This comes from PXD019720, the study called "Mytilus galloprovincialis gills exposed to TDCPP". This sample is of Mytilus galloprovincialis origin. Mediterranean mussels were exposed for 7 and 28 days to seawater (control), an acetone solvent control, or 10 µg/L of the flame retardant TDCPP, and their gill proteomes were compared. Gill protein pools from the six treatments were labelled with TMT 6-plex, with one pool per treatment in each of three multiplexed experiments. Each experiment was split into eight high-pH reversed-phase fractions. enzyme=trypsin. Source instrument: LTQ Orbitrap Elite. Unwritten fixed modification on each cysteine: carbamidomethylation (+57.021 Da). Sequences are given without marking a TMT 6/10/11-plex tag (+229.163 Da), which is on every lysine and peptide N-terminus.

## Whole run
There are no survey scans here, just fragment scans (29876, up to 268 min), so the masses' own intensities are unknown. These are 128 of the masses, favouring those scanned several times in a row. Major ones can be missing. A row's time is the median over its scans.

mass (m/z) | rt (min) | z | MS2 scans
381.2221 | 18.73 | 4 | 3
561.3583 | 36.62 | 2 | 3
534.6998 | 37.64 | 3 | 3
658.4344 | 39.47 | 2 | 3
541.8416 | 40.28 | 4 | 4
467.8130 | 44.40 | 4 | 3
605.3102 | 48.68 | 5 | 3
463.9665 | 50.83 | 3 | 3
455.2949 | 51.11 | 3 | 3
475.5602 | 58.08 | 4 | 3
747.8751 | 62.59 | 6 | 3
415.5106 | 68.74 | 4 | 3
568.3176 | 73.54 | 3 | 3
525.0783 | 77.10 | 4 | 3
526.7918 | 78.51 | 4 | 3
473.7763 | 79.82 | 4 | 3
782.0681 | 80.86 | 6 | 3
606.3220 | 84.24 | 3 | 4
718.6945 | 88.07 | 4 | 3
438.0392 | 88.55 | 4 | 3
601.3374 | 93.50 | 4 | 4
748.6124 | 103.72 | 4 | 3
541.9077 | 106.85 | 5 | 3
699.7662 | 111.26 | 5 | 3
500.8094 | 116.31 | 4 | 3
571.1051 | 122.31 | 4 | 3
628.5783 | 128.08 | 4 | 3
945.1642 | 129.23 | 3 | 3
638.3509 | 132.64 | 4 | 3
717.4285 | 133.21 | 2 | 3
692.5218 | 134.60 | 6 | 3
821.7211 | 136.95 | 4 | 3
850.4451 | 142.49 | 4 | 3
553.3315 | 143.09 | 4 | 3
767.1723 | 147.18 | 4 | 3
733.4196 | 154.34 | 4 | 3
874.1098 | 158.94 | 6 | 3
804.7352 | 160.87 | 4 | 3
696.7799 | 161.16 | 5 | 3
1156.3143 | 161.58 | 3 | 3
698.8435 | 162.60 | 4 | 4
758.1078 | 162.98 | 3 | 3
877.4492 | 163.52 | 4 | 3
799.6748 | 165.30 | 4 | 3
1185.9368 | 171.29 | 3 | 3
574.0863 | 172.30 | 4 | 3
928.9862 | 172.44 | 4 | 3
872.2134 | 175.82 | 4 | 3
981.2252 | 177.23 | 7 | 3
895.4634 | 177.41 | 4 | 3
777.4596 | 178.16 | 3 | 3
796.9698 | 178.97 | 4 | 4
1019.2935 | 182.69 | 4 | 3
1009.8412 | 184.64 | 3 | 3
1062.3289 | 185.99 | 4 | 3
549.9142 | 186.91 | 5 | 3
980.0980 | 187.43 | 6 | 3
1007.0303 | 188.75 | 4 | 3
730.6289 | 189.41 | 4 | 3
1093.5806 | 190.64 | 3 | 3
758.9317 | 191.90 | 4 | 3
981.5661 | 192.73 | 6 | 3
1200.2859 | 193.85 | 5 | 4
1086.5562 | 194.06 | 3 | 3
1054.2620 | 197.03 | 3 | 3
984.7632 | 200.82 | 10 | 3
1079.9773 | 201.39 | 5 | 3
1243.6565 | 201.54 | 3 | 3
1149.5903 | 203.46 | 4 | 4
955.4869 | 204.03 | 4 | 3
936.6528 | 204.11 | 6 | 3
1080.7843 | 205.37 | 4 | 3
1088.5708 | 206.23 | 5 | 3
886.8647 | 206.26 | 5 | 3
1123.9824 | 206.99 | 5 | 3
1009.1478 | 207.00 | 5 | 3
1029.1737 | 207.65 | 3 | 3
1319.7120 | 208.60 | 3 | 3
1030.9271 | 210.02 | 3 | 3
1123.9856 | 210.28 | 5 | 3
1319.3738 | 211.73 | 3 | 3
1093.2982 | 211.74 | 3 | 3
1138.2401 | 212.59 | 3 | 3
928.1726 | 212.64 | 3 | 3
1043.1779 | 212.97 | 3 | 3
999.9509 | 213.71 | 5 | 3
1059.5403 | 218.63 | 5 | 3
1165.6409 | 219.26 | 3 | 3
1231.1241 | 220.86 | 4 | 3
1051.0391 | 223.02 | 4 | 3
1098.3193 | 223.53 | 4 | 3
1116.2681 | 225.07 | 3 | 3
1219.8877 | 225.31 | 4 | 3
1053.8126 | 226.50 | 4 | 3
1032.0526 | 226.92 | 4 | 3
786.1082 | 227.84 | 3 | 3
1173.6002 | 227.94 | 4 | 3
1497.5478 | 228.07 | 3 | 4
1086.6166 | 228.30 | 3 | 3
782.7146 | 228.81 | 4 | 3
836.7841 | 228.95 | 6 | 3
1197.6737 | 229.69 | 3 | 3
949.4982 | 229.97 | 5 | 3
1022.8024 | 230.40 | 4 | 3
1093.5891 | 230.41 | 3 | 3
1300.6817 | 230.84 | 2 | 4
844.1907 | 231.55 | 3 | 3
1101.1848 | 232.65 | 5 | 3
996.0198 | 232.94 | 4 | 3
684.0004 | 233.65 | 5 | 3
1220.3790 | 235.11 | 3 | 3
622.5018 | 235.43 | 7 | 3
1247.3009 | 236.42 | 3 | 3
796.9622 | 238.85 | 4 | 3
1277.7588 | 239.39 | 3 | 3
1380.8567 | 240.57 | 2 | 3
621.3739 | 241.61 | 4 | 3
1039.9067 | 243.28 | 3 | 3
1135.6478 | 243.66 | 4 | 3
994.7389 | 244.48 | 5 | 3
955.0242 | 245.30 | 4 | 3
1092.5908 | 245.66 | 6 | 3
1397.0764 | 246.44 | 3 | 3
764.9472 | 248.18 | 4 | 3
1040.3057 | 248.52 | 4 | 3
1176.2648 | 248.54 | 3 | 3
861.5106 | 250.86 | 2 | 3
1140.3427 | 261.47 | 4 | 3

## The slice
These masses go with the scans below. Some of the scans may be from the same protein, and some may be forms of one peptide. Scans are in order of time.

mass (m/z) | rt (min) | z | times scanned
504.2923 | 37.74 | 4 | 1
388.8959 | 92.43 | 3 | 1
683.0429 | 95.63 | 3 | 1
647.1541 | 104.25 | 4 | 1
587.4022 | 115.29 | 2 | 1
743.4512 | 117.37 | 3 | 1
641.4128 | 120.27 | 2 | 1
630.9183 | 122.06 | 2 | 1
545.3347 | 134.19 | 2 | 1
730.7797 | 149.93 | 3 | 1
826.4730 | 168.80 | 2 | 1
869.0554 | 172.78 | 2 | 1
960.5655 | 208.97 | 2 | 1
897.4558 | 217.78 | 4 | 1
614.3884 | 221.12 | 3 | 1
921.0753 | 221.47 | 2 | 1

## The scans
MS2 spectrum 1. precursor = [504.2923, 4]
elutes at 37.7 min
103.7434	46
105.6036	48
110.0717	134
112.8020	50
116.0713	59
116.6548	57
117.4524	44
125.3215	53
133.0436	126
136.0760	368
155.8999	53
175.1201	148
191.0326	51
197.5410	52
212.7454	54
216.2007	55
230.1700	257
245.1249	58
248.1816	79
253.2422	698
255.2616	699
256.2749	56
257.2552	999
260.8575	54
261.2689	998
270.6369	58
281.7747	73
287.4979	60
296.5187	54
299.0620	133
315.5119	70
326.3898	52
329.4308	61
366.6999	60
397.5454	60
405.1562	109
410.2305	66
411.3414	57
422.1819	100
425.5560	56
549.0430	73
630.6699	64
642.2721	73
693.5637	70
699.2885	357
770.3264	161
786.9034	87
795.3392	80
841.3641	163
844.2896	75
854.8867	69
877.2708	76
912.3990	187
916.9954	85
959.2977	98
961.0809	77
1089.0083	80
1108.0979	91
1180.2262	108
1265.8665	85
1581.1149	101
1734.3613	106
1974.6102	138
Ions assigned: 175.12 y1 +R, 422.18 y3 +CS, 642.27 y5 +GY, 699.29 y6 +G, 770.33 y7 +A, 841.36 y8 +A, 912.40 y9 +A, 245.12 y2-NH3, 405.16 y3-NH3, 133.04 imm. C(cam), 136.08 imm. Y, 230.17 tag ion
Ranked matches:
- KKGTAAAGGYCSR (0.99)

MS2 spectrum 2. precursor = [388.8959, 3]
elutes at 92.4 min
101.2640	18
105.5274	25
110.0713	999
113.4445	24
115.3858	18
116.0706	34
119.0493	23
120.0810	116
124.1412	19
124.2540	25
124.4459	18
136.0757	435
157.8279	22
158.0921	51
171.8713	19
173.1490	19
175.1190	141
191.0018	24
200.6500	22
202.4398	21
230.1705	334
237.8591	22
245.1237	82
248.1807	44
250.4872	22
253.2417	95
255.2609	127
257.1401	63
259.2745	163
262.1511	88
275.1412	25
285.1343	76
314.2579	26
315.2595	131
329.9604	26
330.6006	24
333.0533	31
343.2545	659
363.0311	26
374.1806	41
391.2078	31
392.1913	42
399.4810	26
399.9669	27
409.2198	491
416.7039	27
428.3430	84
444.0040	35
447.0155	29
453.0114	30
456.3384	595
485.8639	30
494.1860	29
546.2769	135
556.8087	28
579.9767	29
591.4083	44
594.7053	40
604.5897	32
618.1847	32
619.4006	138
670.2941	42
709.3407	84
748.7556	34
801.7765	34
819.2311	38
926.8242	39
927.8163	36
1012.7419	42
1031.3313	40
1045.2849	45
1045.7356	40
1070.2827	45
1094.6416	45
Ions assigned: 175.12 y1 +R, 262.15 y2 +S, 409.22 y3 +F, 546.28 y4 +H, 709.34 y5 +Y, 343.25 b1 +L, 456.34 b2 +L, 619.40 b3 +Y, 158.09 y1-NH3, 245.12 y2-NH3, 391.21 y3-H2O, 392.19 y3-NH3, 315.26 a1, 428.34 a2, 591.41 a3, 257.14 internal-HF-CO, 285.13 internal-HF, 110.07 imm. H, 120.08 imm. F, 136.08 imm. Y, 230.17 tag ion
Ranked matches:
- LLYHFSR (0.98)

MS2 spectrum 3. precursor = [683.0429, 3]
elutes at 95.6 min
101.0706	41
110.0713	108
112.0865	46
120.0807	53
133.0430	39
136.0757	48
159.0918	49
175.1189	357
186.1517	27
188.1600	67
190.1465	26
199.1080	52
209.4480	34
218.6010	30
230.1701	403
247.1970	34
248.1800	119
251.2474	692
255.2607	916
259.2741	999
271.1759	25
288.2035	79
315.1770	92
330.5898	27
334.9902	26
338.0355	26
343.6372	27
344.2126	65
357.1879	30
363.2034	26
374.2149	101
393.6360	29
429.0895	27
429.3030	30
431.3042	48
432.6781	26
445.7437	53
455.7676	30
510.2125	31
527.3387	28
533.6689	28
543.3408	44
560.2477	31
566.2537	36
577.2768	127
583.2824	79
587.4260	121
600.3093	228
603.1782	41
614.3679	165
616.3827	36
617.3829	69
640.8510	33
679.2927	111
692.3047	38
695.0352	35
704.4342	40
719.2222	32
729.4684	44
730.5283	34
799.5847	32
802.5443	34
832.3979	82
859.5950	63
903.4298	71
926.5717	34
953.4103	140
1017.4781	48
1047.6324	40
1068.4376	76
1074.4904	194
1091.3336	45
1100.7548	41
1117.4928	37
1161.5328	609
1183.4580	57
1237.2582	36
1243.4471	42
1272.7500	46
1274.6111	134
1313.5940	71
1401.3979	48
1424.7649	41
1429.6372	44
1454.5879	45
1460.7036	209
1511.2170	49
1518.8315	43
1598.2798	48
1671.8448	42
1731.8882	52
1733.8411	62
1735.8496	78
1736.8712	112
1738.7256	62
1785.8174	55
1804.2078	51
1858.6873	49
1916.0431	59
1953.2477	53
Ions assigned: 175.12 y1 +R, 374.21 y3 +QA, 600.31 y5 +PE, 832.40 y7 +TM, 903.43 y8 +A, 1017.48 y10 +GG, 1074.49 y11 +G, 1161.53 y12 +S, 1274.61 y13 +I, 1460.70 y14 +W, 587.43 b1 +K, 357.19 y3-NH3, 583.28 y5-NH3, 101.07 imm. Q, 112.09 imm. R-NH3, 159.09 imm. W, 230.17 tag ion
Ranked matches:
- KWISGGGATMPEQAR (0.99)
Probable co-eluting peptide: NYKDDNFDCELR (3+, m/z 683.00): 288.20 y2, 577.28 y4, 692.30 y5, 953.41 y7, 1068.44 y8

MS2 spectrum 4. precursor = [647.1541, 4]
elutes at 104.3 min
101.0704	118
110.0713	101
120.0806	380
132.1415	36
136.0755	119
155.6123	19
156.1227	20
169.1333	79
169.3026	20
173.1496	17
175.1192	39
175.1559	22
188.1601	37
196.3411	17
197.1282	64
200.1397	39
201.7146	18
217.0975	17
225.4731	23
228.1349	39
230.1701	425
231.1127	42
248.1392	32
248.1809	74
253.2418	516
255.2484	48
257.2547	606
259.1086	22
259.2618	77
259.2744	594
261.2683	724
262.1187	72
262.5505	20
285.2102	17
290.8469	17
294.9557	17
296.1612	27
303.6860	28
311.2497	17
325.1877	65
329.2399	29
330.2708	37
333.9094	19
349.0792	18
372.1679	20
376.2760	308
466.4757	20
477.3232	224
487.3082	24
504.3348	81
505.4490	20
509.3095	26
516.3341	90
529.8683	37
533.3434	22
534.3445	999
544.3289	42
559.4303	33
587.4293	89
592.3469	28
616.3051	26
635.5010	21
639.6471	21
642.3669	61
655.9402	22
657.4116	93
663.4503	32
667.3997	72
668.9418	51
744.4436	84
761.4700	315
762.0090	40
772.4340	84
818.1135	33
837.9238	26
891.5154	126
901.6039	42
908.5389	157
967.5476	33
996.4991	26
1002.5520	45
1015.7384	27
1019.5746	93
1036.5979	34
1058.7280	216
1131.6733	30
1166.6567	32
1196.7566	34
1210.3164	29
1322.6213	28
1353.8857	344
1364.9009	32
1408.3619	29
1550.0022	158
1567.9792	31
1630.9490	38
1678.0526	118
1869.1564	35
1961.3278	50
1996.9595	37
Ions assigned: 376.28 y1 +K, 477.32 y2 +T, 534.34 y3 +G, 761.47 y5 +NL, 908.54 y6 +F, 1036.60 y7 +Q, 587.43 b1 +K, 1058.73 b3 +KN, 529.87 b3^2, 1353.89 b6 +PPT, 1550.00 b8 +PV, 1678.05 b9 +Q, 516.33 y3-H2O, 744.44 y5-NH3, 891.52 y6-NH3, 1019.57 y7-NH3, 559.43 a1, 169.13 internal-PV-CO, 197.13 internal-PV, 200.14 internal-VQ-CO, 228.13 internal-VQ, 262.12 internal-FN, 296.16 internal-PPT, 325.19 internal-PVQ, 101.07 imm. Q, 120.08 imm. F, 230.17 tag ion
Ranked matches:
- KKNPPTPVQFNLGTK (0.99)

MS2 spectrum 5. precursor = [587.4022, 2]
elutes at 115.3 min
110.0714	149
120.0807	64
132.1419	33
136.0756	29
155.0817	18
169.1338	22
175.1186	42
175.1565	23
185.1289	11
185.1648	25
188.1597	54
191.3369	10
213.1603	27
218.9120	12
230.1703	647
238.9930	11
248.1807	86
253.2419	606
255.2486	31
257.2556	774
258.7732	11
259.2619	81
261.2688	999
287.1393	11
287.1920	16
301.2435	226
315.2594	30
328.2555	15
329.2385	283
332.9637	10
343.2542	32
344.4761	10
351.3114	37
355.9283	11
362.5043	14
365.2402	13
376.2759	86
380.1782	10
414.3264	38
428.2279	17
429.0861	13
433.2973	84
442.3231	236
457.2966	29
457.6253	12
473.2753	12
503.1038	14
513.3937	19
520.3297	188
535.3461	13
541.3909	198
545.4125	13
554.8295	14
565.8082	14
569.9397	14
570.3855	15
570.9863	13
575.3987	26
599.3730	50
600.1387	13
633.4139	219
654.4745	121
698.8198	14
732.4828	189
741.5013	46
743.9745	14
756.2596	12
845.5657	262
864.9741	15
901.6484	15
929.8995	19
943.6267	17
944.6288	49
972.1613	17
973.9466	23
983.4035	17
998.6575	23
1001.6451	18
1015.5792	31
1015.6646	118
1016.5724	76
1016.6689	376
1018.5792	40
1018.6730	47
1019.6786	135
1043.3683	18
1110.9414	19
Ions assigned: 376.28 y1 +K, 433.30 y2 +G, 520.33 y3 +S, 633.41 y4 +L, 732.48 y5 +V, 845.57 y6 +L, 329.24 b1 +V, 442.32 b2 +L, 541.39 b3 +V, 654.47 b4 +L, 741.50 b5 +S, 301.24 a1, 414.33 a2, 513.39 a3, 230.17 tag ion
Ranked matches:
- VLVLSGK (0.85)
- VIVLSGK (0.15)
These differ only by I and L, which have the same mass.

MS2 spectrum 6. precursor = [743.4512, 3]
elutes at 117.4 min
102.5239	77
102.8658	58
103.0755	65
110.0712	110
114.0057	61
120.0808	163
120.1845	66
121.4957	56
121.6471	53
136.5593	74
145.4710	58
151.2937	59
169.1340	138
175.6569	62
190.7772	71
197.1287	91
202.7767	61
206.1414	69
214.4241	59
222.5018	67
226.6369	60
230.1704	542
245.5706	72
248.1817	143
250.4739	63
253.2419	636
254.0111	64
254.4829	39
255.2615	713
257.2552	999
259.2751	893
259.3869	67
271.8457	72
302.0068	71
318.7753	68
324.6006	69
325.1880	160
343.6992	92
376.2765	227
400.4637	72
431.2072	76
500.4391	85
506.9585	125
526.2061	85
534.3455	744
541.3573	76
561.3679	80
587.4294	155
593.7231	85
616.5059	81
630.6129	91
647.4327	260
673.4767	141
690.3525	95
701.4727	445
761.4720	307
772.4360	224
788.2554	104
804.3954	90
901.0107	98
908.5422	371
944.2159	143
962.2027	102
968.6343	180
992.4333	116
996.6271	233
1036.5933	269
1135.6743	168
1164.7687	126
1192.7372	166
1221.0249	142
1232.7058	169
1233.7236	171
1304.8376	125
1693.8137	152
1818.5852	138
Compared with scan 4, the neutral mass is about 357.26 Da lighter. The peaks in common include that scan's b1, y1, y3, y5, y6 and y7. Shifted by that mass: scan 4's b3 to 701.47 (b2 here), b6 to 996.63 (b5 here), b8 to 1192.74 (b7 here).
Ions assigned: 376.28 y1 +K, 534.35 y3 +GT, 647.43 y4 +L, 761.47 y5 +N, 908.54 y6 +F, 1036.59 y7 +Q, 1135.67 y8 +V, 587.43 b1 +K, 701.47 b2 +N, 996.63 b5 +PPT, 1192.74 b7 +PV, 673.48 a2, 968.63 a5, 325.19 internal-PVQ, 120.08 imm. F, 230.17 tag ion
Ranked matches:
- KNPPTPVQFNLGTK (0.99)

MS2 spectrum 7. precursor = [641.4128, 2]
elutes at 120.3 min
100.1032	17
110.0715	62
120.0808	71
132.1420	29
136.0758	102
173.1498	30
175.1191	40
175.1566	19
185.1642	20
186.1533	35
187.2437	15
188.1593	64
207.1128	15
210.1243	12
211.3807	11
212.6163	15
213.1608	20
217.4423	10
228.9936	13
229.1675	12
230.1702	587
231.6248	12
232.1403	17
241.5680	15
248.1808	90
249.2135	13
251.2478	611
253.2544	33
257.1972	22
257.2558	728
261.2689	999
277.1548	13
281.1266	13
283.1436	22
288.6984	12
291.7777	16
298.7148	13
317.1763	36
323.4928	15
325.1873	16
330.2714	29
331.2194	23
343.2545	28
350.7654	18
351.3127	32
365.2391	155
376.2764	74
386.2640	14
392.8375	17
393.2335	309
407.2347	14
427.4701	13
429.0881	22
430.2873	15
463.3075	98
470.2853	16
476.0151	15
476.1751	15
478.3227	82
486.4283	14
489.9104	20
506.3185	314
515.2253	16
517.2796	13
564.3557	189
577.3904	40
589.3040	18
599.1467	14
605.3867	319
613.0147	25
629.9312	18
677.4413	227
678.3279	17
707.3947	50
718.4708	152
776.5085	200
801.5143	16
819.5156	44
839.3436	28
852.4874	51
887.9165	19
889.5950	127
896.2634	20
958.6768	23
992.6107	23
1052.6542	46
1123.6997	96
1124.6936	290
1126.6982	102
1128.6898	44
Ions assigned: 376.28 y1 +K, 463.31 y2 +S, 564.36 y3 +T, 677.44 y4 +L, 776.51 y5 +V, 889.60 y6 +I, 393.23 b1 +Y, 506.32 b2 +I, 605.39 b3 +V, 718.47 b4 +L, 819.52 b5 +T, 801.51 b5-H2O, 365.24 a1, 478.32 a2, 577.39 a3, 136.08 imm. Y, 230.17 tag ion
Ranked matches:
- YIVLTSK (0.99)

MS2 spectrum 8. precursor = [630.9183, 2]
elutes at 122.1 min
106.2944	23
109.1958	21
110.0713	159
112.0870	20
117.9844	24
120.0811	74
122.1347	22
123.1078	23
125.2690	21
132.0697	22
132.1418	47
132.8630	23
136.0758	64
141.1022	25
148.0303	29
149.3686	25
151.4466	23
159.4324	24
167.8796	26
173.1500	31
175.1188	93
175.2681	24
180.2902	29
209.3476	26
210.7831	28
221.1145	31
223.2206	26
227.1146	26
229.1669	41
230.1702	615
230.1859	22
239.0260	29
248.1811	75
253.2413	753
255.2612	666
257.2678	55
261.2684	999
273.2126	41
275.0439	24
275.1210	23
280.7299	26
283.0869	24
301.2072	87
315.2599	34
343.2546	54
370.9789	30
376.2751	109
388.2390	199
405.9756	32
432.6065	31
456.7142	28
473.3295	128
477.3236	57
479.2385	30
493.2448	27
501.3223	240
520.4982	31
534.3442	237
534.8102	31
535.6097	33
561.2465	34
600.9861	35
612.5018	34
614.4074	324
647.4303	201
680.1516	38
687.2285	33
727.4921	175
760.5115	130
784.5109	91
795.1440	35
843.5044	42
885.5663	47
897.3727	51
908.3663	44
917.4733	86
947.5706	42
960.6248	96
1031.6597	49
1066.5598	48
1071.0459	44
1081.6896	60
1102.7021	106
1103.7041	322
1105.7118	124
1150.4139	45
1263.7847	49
Ions assigned: 376.28 y1 +K, 477.32 y2 +T, 534.34 y3 +G, 647.43 y4 +L, 760.51 y5 +L, 960.62 y7 +SI, 301.21 b1 +A, 388.24 b2 +S, 501.32 b3 +I, 614.41 b4 +L, 727.49 b5 +L, 784.51 b6 +G, 885.57 b7 +T, 273.21 a1, 473.33 a3, 230.17 tag ion
Ranked matches:
- ASILLGTK (0.99)

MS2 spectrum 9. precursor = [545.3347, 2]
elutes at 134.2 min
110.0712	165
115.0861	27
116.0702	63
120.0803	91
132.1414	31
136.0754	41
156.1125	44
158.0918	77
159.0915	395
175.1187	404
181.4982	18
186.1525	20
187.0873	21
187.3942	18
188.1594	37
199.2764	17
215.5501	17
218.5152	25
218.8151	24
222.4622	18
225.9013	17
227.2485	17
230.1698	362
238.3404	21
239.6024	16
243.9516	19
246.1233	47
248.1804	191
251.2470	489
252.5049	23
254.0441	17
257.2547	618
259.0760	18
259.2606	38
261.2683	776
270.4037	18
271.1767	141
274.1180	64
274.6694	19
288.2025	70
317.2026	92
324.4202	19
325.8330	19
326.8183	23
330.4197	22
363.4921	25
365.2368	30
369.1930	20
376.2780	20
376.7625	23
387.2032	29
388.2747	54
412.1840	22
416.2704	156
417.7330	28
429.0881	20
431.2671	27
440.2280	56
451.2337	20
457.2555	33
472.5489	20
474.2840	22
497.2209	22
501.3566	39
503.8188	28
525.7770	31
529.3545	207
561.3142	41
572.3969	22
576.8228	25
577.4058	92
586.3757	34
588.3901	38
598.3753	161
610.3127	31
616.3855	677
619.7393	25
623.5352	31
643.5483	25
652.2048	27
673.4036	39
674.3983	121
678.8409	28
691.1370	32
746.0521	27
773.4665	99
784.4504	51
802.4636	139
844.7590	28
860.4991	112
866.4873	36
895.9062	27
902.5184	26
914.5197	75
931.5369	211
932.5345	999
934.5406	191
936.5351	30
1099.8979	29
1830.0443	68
Ions assigned: 175.12 y1 +R, 288.20 y2 +I, 474.28 y3 +W, 561.31 y4 +S, 674.40 y5 +I, 773.47 y6 +V, 317.20 b1 +S, 416.27 b2 +V, 529.35 b3 +I, 616.39 b4 +S, 802.46 b5 +W, 158.09 y1-NH3, 271.18 y2-NH3, 457.26 y3-NH3, 598.38 b4-H2O, 784.45 b5-H2O, 388.27 a2, 501.36 a3, 588.39 a4, 369.19 internal-ISW-H2O, 387.20 internal-ISW, 159.09 imm. W, 230.17 tag ion
Ranked matches:
- SVISWIR (0.99)

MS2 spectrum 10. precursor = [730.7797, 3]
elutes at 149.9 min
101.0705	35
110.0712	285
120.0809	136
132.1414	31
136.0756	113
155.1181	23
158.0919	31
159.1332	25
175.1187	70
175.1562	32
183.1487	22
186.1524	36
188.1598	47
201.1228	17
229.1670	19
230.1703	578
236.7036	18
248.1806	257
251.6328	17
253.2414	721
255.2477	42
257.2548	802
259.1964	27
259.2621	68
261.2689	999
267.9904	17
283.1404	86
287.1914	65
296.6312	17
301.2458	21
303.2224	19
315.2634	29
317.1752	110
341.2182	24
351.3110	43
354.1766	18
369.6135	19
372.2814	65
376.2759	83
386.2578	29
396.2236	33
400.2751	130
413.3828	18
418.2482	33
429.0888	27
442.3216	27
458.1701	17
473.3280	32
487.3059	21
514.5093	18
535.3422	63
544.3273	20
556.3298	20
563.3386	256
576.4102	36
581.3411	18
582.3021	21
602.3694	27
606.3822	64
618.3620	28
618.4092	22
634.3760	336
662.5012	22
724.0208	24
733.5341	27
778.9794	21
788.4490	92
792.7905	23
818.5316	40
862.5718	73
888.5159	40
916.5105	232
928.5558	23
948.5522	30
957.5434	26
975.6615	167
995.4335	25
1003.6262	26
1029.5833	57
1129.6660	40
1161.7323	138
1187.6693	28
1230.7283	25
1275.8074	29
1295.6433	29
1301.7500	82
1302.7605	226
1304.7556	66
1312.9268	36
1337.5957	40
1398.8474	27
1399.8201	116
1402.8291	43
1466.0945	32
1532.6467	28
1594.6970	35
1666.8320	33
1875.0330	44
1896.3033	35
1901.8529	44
Ions assigned: 376.28 y1 +K, 733.53 y2 +K, 862.57 y3 +E, 975.66 y4 +L, 1161.73 y5 +W, 778.98 y9^2, 287.19 b1 +G, 400.28 b2 +L, 563.34 b3 +Y, 634.38 b4 +A, 788.45 b6 +PG, 916.51 b7 +Q, 1029.58 b8 +L, 259.20 a1, 372.28 a2, 535.34 a3, 606.38 a4, 888.52 a7, 283.14 internal-PGQ, 354.18 internal-APGQ, 396.22 internal-PGQL, 582.30 internal-PGQLW, 101.07 imm. Q, 136.08 imm. Y, 230.17 tag ion
Ranked matches:
- GLYAPGQLWLEKK (0.99)

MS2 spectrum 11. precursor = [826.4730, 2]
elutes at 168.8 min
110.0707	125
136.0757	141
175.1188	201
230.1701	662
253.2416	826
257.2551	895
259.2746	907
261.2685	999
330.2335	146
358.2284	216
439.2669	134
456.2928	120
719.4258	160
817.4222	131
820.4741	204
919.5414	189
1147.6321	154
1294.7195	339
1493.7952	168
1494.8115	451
Ions assigned: 175.12 y1 +R, 456.29 y4 +PLA, 1147.63 y10, 1294.72 y11 +F, 358.23 b1 +Q, 719.43 b4 +FTL, 820.47 b5 +T, 919.54 b6 +V, 439.27 y4-NH3, 330.23 a1, 136.08 imm. Y, 230.17 tag ion
Ranked matches:
- QFTLTVYNPLAR (0.99)

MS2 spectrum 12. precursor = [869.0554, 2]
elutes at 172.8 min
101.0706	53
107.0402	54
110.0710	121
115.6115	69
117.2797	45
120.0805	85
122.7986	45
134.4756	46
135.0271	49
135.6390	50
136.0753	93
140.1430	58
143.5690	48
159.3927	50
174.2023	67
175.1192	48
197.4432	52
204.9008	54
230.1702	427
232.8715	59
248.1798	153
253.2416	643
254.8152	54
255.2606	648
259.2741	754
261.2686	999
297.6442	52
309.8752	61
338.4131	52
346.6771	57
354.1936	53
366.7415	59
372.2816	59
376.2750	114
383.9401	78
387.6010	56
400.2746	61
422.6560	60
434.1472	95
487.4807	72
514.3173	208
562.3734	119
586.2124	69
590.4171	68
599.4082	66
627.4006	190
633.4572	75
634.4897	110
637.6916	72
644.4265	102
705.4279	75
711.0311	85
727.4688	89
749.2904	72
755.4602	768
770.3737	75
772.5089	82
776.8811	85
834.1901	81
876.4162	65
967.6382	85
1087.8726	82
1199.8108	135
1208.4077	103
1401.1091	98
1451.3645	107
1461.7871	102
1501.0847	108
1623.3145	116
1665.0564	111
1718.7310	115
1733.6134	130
Ions assigned: 376.28 y1 +K, 562.37 y3 +SV, 772.51 y5 +PL, 400.27 b2 +GI, 514.32 b3 +N, 627.40 b4 +I, 755.46 b5 +Q, 372.28 a2, 599.41 a4, 727.47 a5, 101.07 imm. Q, 230.17 tag ion
Ranked matches:
- GINIQIPPLSVK (0.80)
- another sequence or form (0.20)

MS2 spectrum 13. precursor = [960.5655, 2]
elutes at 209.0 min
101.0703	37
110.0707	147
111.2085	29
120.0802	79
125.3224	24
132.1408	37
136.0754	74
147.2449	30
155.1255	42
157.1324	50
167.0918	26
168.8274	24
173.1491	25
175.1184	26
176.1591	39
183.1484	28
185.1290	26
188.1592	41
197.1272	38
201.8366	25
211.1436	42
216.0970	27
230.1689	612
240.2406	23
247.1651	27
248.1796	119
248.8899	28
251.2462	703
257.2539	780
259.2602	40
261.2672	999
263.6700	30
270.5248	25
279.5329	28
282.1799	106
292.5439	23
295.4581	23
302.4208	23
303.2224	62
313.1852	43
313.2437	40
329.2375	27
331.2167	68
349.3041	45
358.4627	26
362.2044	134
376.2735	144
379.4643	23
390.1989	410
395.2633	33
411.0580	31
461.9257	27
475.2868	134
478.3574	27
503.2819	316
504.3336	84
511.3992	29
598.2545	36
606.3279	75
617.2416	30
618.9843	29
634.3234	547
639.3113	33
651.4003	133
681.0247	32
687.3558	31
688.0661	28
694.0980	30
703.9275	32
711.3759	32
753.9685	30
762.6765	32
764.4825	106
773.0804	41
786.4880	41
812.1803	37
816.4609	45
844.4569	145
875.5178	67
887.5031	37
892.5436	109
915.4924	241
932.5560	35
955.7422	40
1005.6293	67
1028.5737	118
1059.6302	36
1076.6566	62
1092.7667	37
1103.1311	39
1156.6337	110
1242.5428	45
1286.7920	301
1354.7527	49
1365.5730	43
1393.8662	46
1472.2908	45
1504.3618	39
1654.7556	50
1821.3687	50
Ions assigned: 376.27 y1 +K, 504.33 y2 +Q, 651.40 y3 +F, 764.48 y4 +L, 892.54 y5 +Q, 1005.63 y6 +I, 1076.66 y7 +A, 1286.79 y9 +PI, 390.20 b1 +C, 503.28 b2 +L, 634.32 b3 +M, 844.46 b5 +PI, 915.49 b6 +A, 1028.57 b7 +I, 1156.63 b8 +Q, 875.52 y5-NH3, 1059.63 y7-NH3, 362.20 a1, 475.29 a2, 606.33 a3, 816.46 a5, 887.50 a6, 282.18 internal-PIA, 313.19 internal-AIQ, 395.26 internal-PIAI, 101.07 imm. Q, 120.08 imm. F, 230.17 tag ion
Ranked matches:
- CLMPIAIQLFQK (0.99)

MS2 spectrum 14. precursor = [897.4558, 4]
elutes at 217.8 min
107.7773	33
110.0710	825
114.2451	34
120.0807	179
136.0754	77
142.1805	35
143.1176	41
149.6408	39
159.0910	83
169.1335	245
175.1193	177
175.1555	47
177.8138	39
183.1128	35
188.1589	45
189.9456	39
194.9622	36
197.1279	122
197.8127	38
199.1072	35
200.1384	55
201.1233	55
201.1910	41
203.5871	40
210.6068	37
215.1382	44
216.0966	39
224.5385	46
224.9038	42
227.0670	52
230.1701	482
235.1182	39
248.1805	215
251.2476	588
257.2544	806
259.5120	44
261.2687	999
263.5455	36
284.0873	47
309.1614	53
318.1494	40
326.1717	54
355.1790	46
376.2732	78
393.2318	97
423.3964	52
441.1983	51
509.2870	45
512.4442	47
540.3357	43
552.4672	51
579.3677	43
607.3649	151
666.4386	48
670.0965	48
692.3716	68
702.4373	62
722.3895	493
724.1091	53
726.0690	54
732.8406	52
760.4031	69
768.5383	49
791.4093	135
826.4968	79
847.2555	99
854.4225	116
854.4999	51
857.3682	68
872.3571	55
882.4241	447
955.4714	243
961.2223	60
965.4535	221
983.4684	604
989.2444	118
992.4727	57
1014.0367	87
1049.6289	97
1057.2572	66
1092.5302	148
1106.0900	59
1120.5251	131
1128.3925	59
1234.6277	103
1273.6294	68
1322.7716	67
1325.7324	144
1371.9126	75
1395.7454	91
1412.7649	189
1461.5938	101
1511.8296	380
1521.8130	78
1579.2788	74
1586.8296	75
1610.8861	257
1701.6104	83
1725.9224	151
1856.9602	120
Ions assigned: 175.12 y1 +R, 692.37 y5, 1049.63 y6 +K, 1325.73 y8 +FE, 1412.76 y9 +S, 1511.83 y10 +V, 1610.89 y11 +V, 1725.92 y12 +D, 1856.96 y13 +M, 1014.04 y15^2 +GI, 393.23 b1 +Y, 607.36 b3 +TI, 722.39 b4 +D, 882.42 b5 +C, 983.47 b6 +T, 1120.53 b7 +H, 1395.75 y9-NH3, 965.45 b6-H2O, 579.37 a3, 854.42 a5, 955.47 a6, 1092.53 a7, 326.17 internal-PVE, 441.20 internal-PVED, 110.07 imm. H, 120.08 imm. F, 136.08 imm. Y, 230.17 tag ion
Ranked matches:
- YTIDCTHPVEDGIMDVVSFEKFLQER (0.99)

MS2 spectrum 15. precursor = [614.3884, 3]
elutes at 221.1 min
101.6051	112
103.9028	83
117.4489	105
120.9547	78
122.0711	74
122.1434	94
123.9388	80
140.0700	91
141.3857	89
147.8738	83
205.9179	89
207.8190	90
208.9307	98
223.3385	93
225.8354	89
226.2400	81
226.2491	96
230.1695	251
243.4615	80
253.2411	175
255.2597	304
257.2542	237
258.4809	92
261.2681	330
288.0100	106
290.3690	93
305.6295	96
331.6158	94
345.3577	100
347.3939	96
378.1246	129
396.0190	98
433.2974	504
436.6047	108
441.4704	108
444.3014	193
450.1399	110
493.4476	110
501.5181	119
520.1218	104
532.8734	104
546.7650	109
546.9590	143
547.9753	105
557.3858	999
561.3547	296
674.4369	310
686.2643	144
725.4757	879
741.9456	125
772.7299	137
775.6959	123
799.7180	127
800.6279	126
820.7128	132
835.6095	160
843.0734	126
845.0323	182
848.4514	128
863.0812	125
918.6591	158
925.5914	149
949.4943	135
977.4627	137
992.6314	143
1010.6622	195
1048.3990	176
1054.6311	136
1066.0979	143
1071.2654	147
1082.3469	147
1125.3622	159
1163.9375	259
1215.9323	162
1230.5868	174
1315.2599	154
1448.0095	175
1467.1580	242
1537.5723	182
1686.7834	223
Ions assigned: 433.30 y2 +GK, 561.35 y3 +Q, 674.44 y4 +L, 444.30 b2 +TL, 557.39 b3 +L, 725.48 b5 +PA, 925.59 b7 +LS, 1054.63 b8 +E, 230.17 tag ion
Ranked matches:
- TLLPALSELLQGK (0.99)

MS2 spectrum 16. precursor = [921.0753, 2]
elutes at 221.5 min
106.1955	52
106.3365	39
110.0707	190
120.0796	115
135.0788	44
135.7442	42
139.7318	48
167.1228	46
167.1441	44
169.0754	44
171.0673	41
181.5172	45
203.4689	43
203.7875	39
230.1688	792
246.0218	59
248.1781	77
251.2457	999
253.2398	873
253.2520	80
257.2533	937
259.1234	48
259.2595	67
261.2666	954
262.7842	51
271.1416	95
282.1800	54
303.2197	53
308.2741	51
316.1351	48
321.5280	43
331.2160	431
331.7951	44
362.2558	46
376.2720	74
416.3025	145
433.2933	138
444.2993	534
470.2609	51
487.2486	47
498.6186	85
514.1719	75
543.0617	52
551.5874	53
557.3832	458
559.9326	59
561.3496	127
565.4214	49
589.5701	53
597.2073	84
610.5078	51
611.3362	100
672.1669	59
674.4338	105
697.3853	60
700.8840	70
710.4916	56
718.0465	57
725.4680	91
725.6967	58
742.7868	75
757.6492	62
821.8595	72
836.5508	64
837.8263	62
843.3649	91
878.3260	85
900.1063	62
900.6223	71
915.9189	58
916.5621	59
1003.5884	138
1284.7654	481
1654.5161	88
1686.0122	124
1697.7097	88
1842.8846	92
Same neutral mass as scan 15, at another charge and at about the same time. Shared peaks include that scan's b2, b3, b5, y2, y3 and y4.
Ions assigned: 376.27 y1 +K, 433.29 y2 +G, 561.35 y3 +Q, 674.43 y4 +L, 916.56 y6 +EL, 1003.59 y7 +S, 1284.77 y10 +PAL, 331.22 b1 +T, 444.30 b2 +L, 557.38 b3 +L, 725.47 b5 +PA, 303.22 a1, 416.30 a2, 282.18 internal-LPA, 611.34 internal-PALSEL, 230.17 tag ion
Ranked matches:
- TLLPALSELLQGK (0.99)

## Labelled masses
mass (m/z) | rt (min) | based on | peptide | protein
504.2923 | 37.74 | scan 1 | KKGTAAAGGYCSR | Methyltransferase type 11 domain-containing protein (A0A8B6C7T2)
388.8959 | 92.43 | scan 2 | LLYHFSR | Matrix metalloproteinase-14 (Membrane-inserted) (A0A8B6GWE8)
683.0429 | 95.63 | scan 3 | KWISGGGATMPEQAR | Matrix metalloproteinase-14 (Membrane-inserted) (A0A8B6GWE8)
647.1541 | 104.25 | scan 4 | KKNPPTPVQFNLGTK | Matrix metalloproteinase-14 (Membrane-inserted) (A0A8B6GWE8)
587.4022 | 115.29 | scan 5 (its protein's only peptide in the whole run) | VLVLSGK | Uncharacterized protein (A0A8B6H8R6) (rests on one peptide)
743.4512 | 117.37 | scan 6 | KNPPTPVQFNLGTK | Matrix metalloproteinase-14 (Membrane-inserted) (A0A8B6GWE8)
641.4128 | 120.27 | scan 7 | YIVLTSK | alpha-L-fucosidase (A0A8B6GG04)
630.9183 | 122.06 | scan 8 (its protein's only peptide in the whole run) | ASILLGTK | Nuclear pore complex protein Nup93 (A0A8B6HF92) (rests on one peptide)
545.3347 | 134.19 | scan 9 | SVISWIR | Alpha-mannosidase (A0A8B6FCA2)
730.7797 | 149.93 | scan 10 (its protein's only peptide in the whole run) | GLYAPGQLWLEKK | Signal peptidase complex catalytic subunit SEC11 (A0A8B6BZM8) (rests on one peptide)
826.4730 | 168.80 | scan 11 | QFTLTVYNPLAR | Alpha-mannosidase (A0A8B6FCA2)
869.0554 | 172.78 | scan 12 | GINIQIPPLSVK (uncertain) | a variant or close relative of alpha-L-fucosidase (A0A8B6GG04), if the peptide is right
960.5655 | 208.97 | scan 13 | CLMPIAIQLFQK | Arachidonate 5-lipoxygenase (A0A8B6EVT8)
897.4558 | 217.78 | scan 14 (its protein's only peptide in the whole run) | YTIDCTHPVEDGIMDVVSFEKFLQER | Large ribosomal subunit protein eL22 (A0A8B6F9E7) (rests on one peptide)
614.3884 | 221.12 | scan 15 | TLLPALSELLQGK | Methyltransferase type 11 domain-containing protein (A0A8B6C7T2)
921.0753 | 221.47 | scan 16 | TLLPALSELLQGK | Methyltransferase type 11 domain-containing protein (A0A8B6C7T2)

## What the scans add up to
- Scans 1, 15 and 16: 2 peptides of Methyltransferase type 11 domain-containing protein (MGAL_10B010364, A0A8B6C7T2). These scans cover residues 105-117 and 127-139 of its 299 residues.
- Scans 2, 3, 4 and 6: 4 peptides of Matrix metalloproteinase-14 (Membrane-inserted) (MGAL_10B064187, A0A8B6GWE8). These scans cover residues 91-105, 366-372 and 380-394 of its 488 residues.
- Scans 9 and 11: 2 peptides of Alpha-mannosidase (MGAL_10B028265, A0A8B6FCA2). These scans cover residues 377-395 of its 662 residues.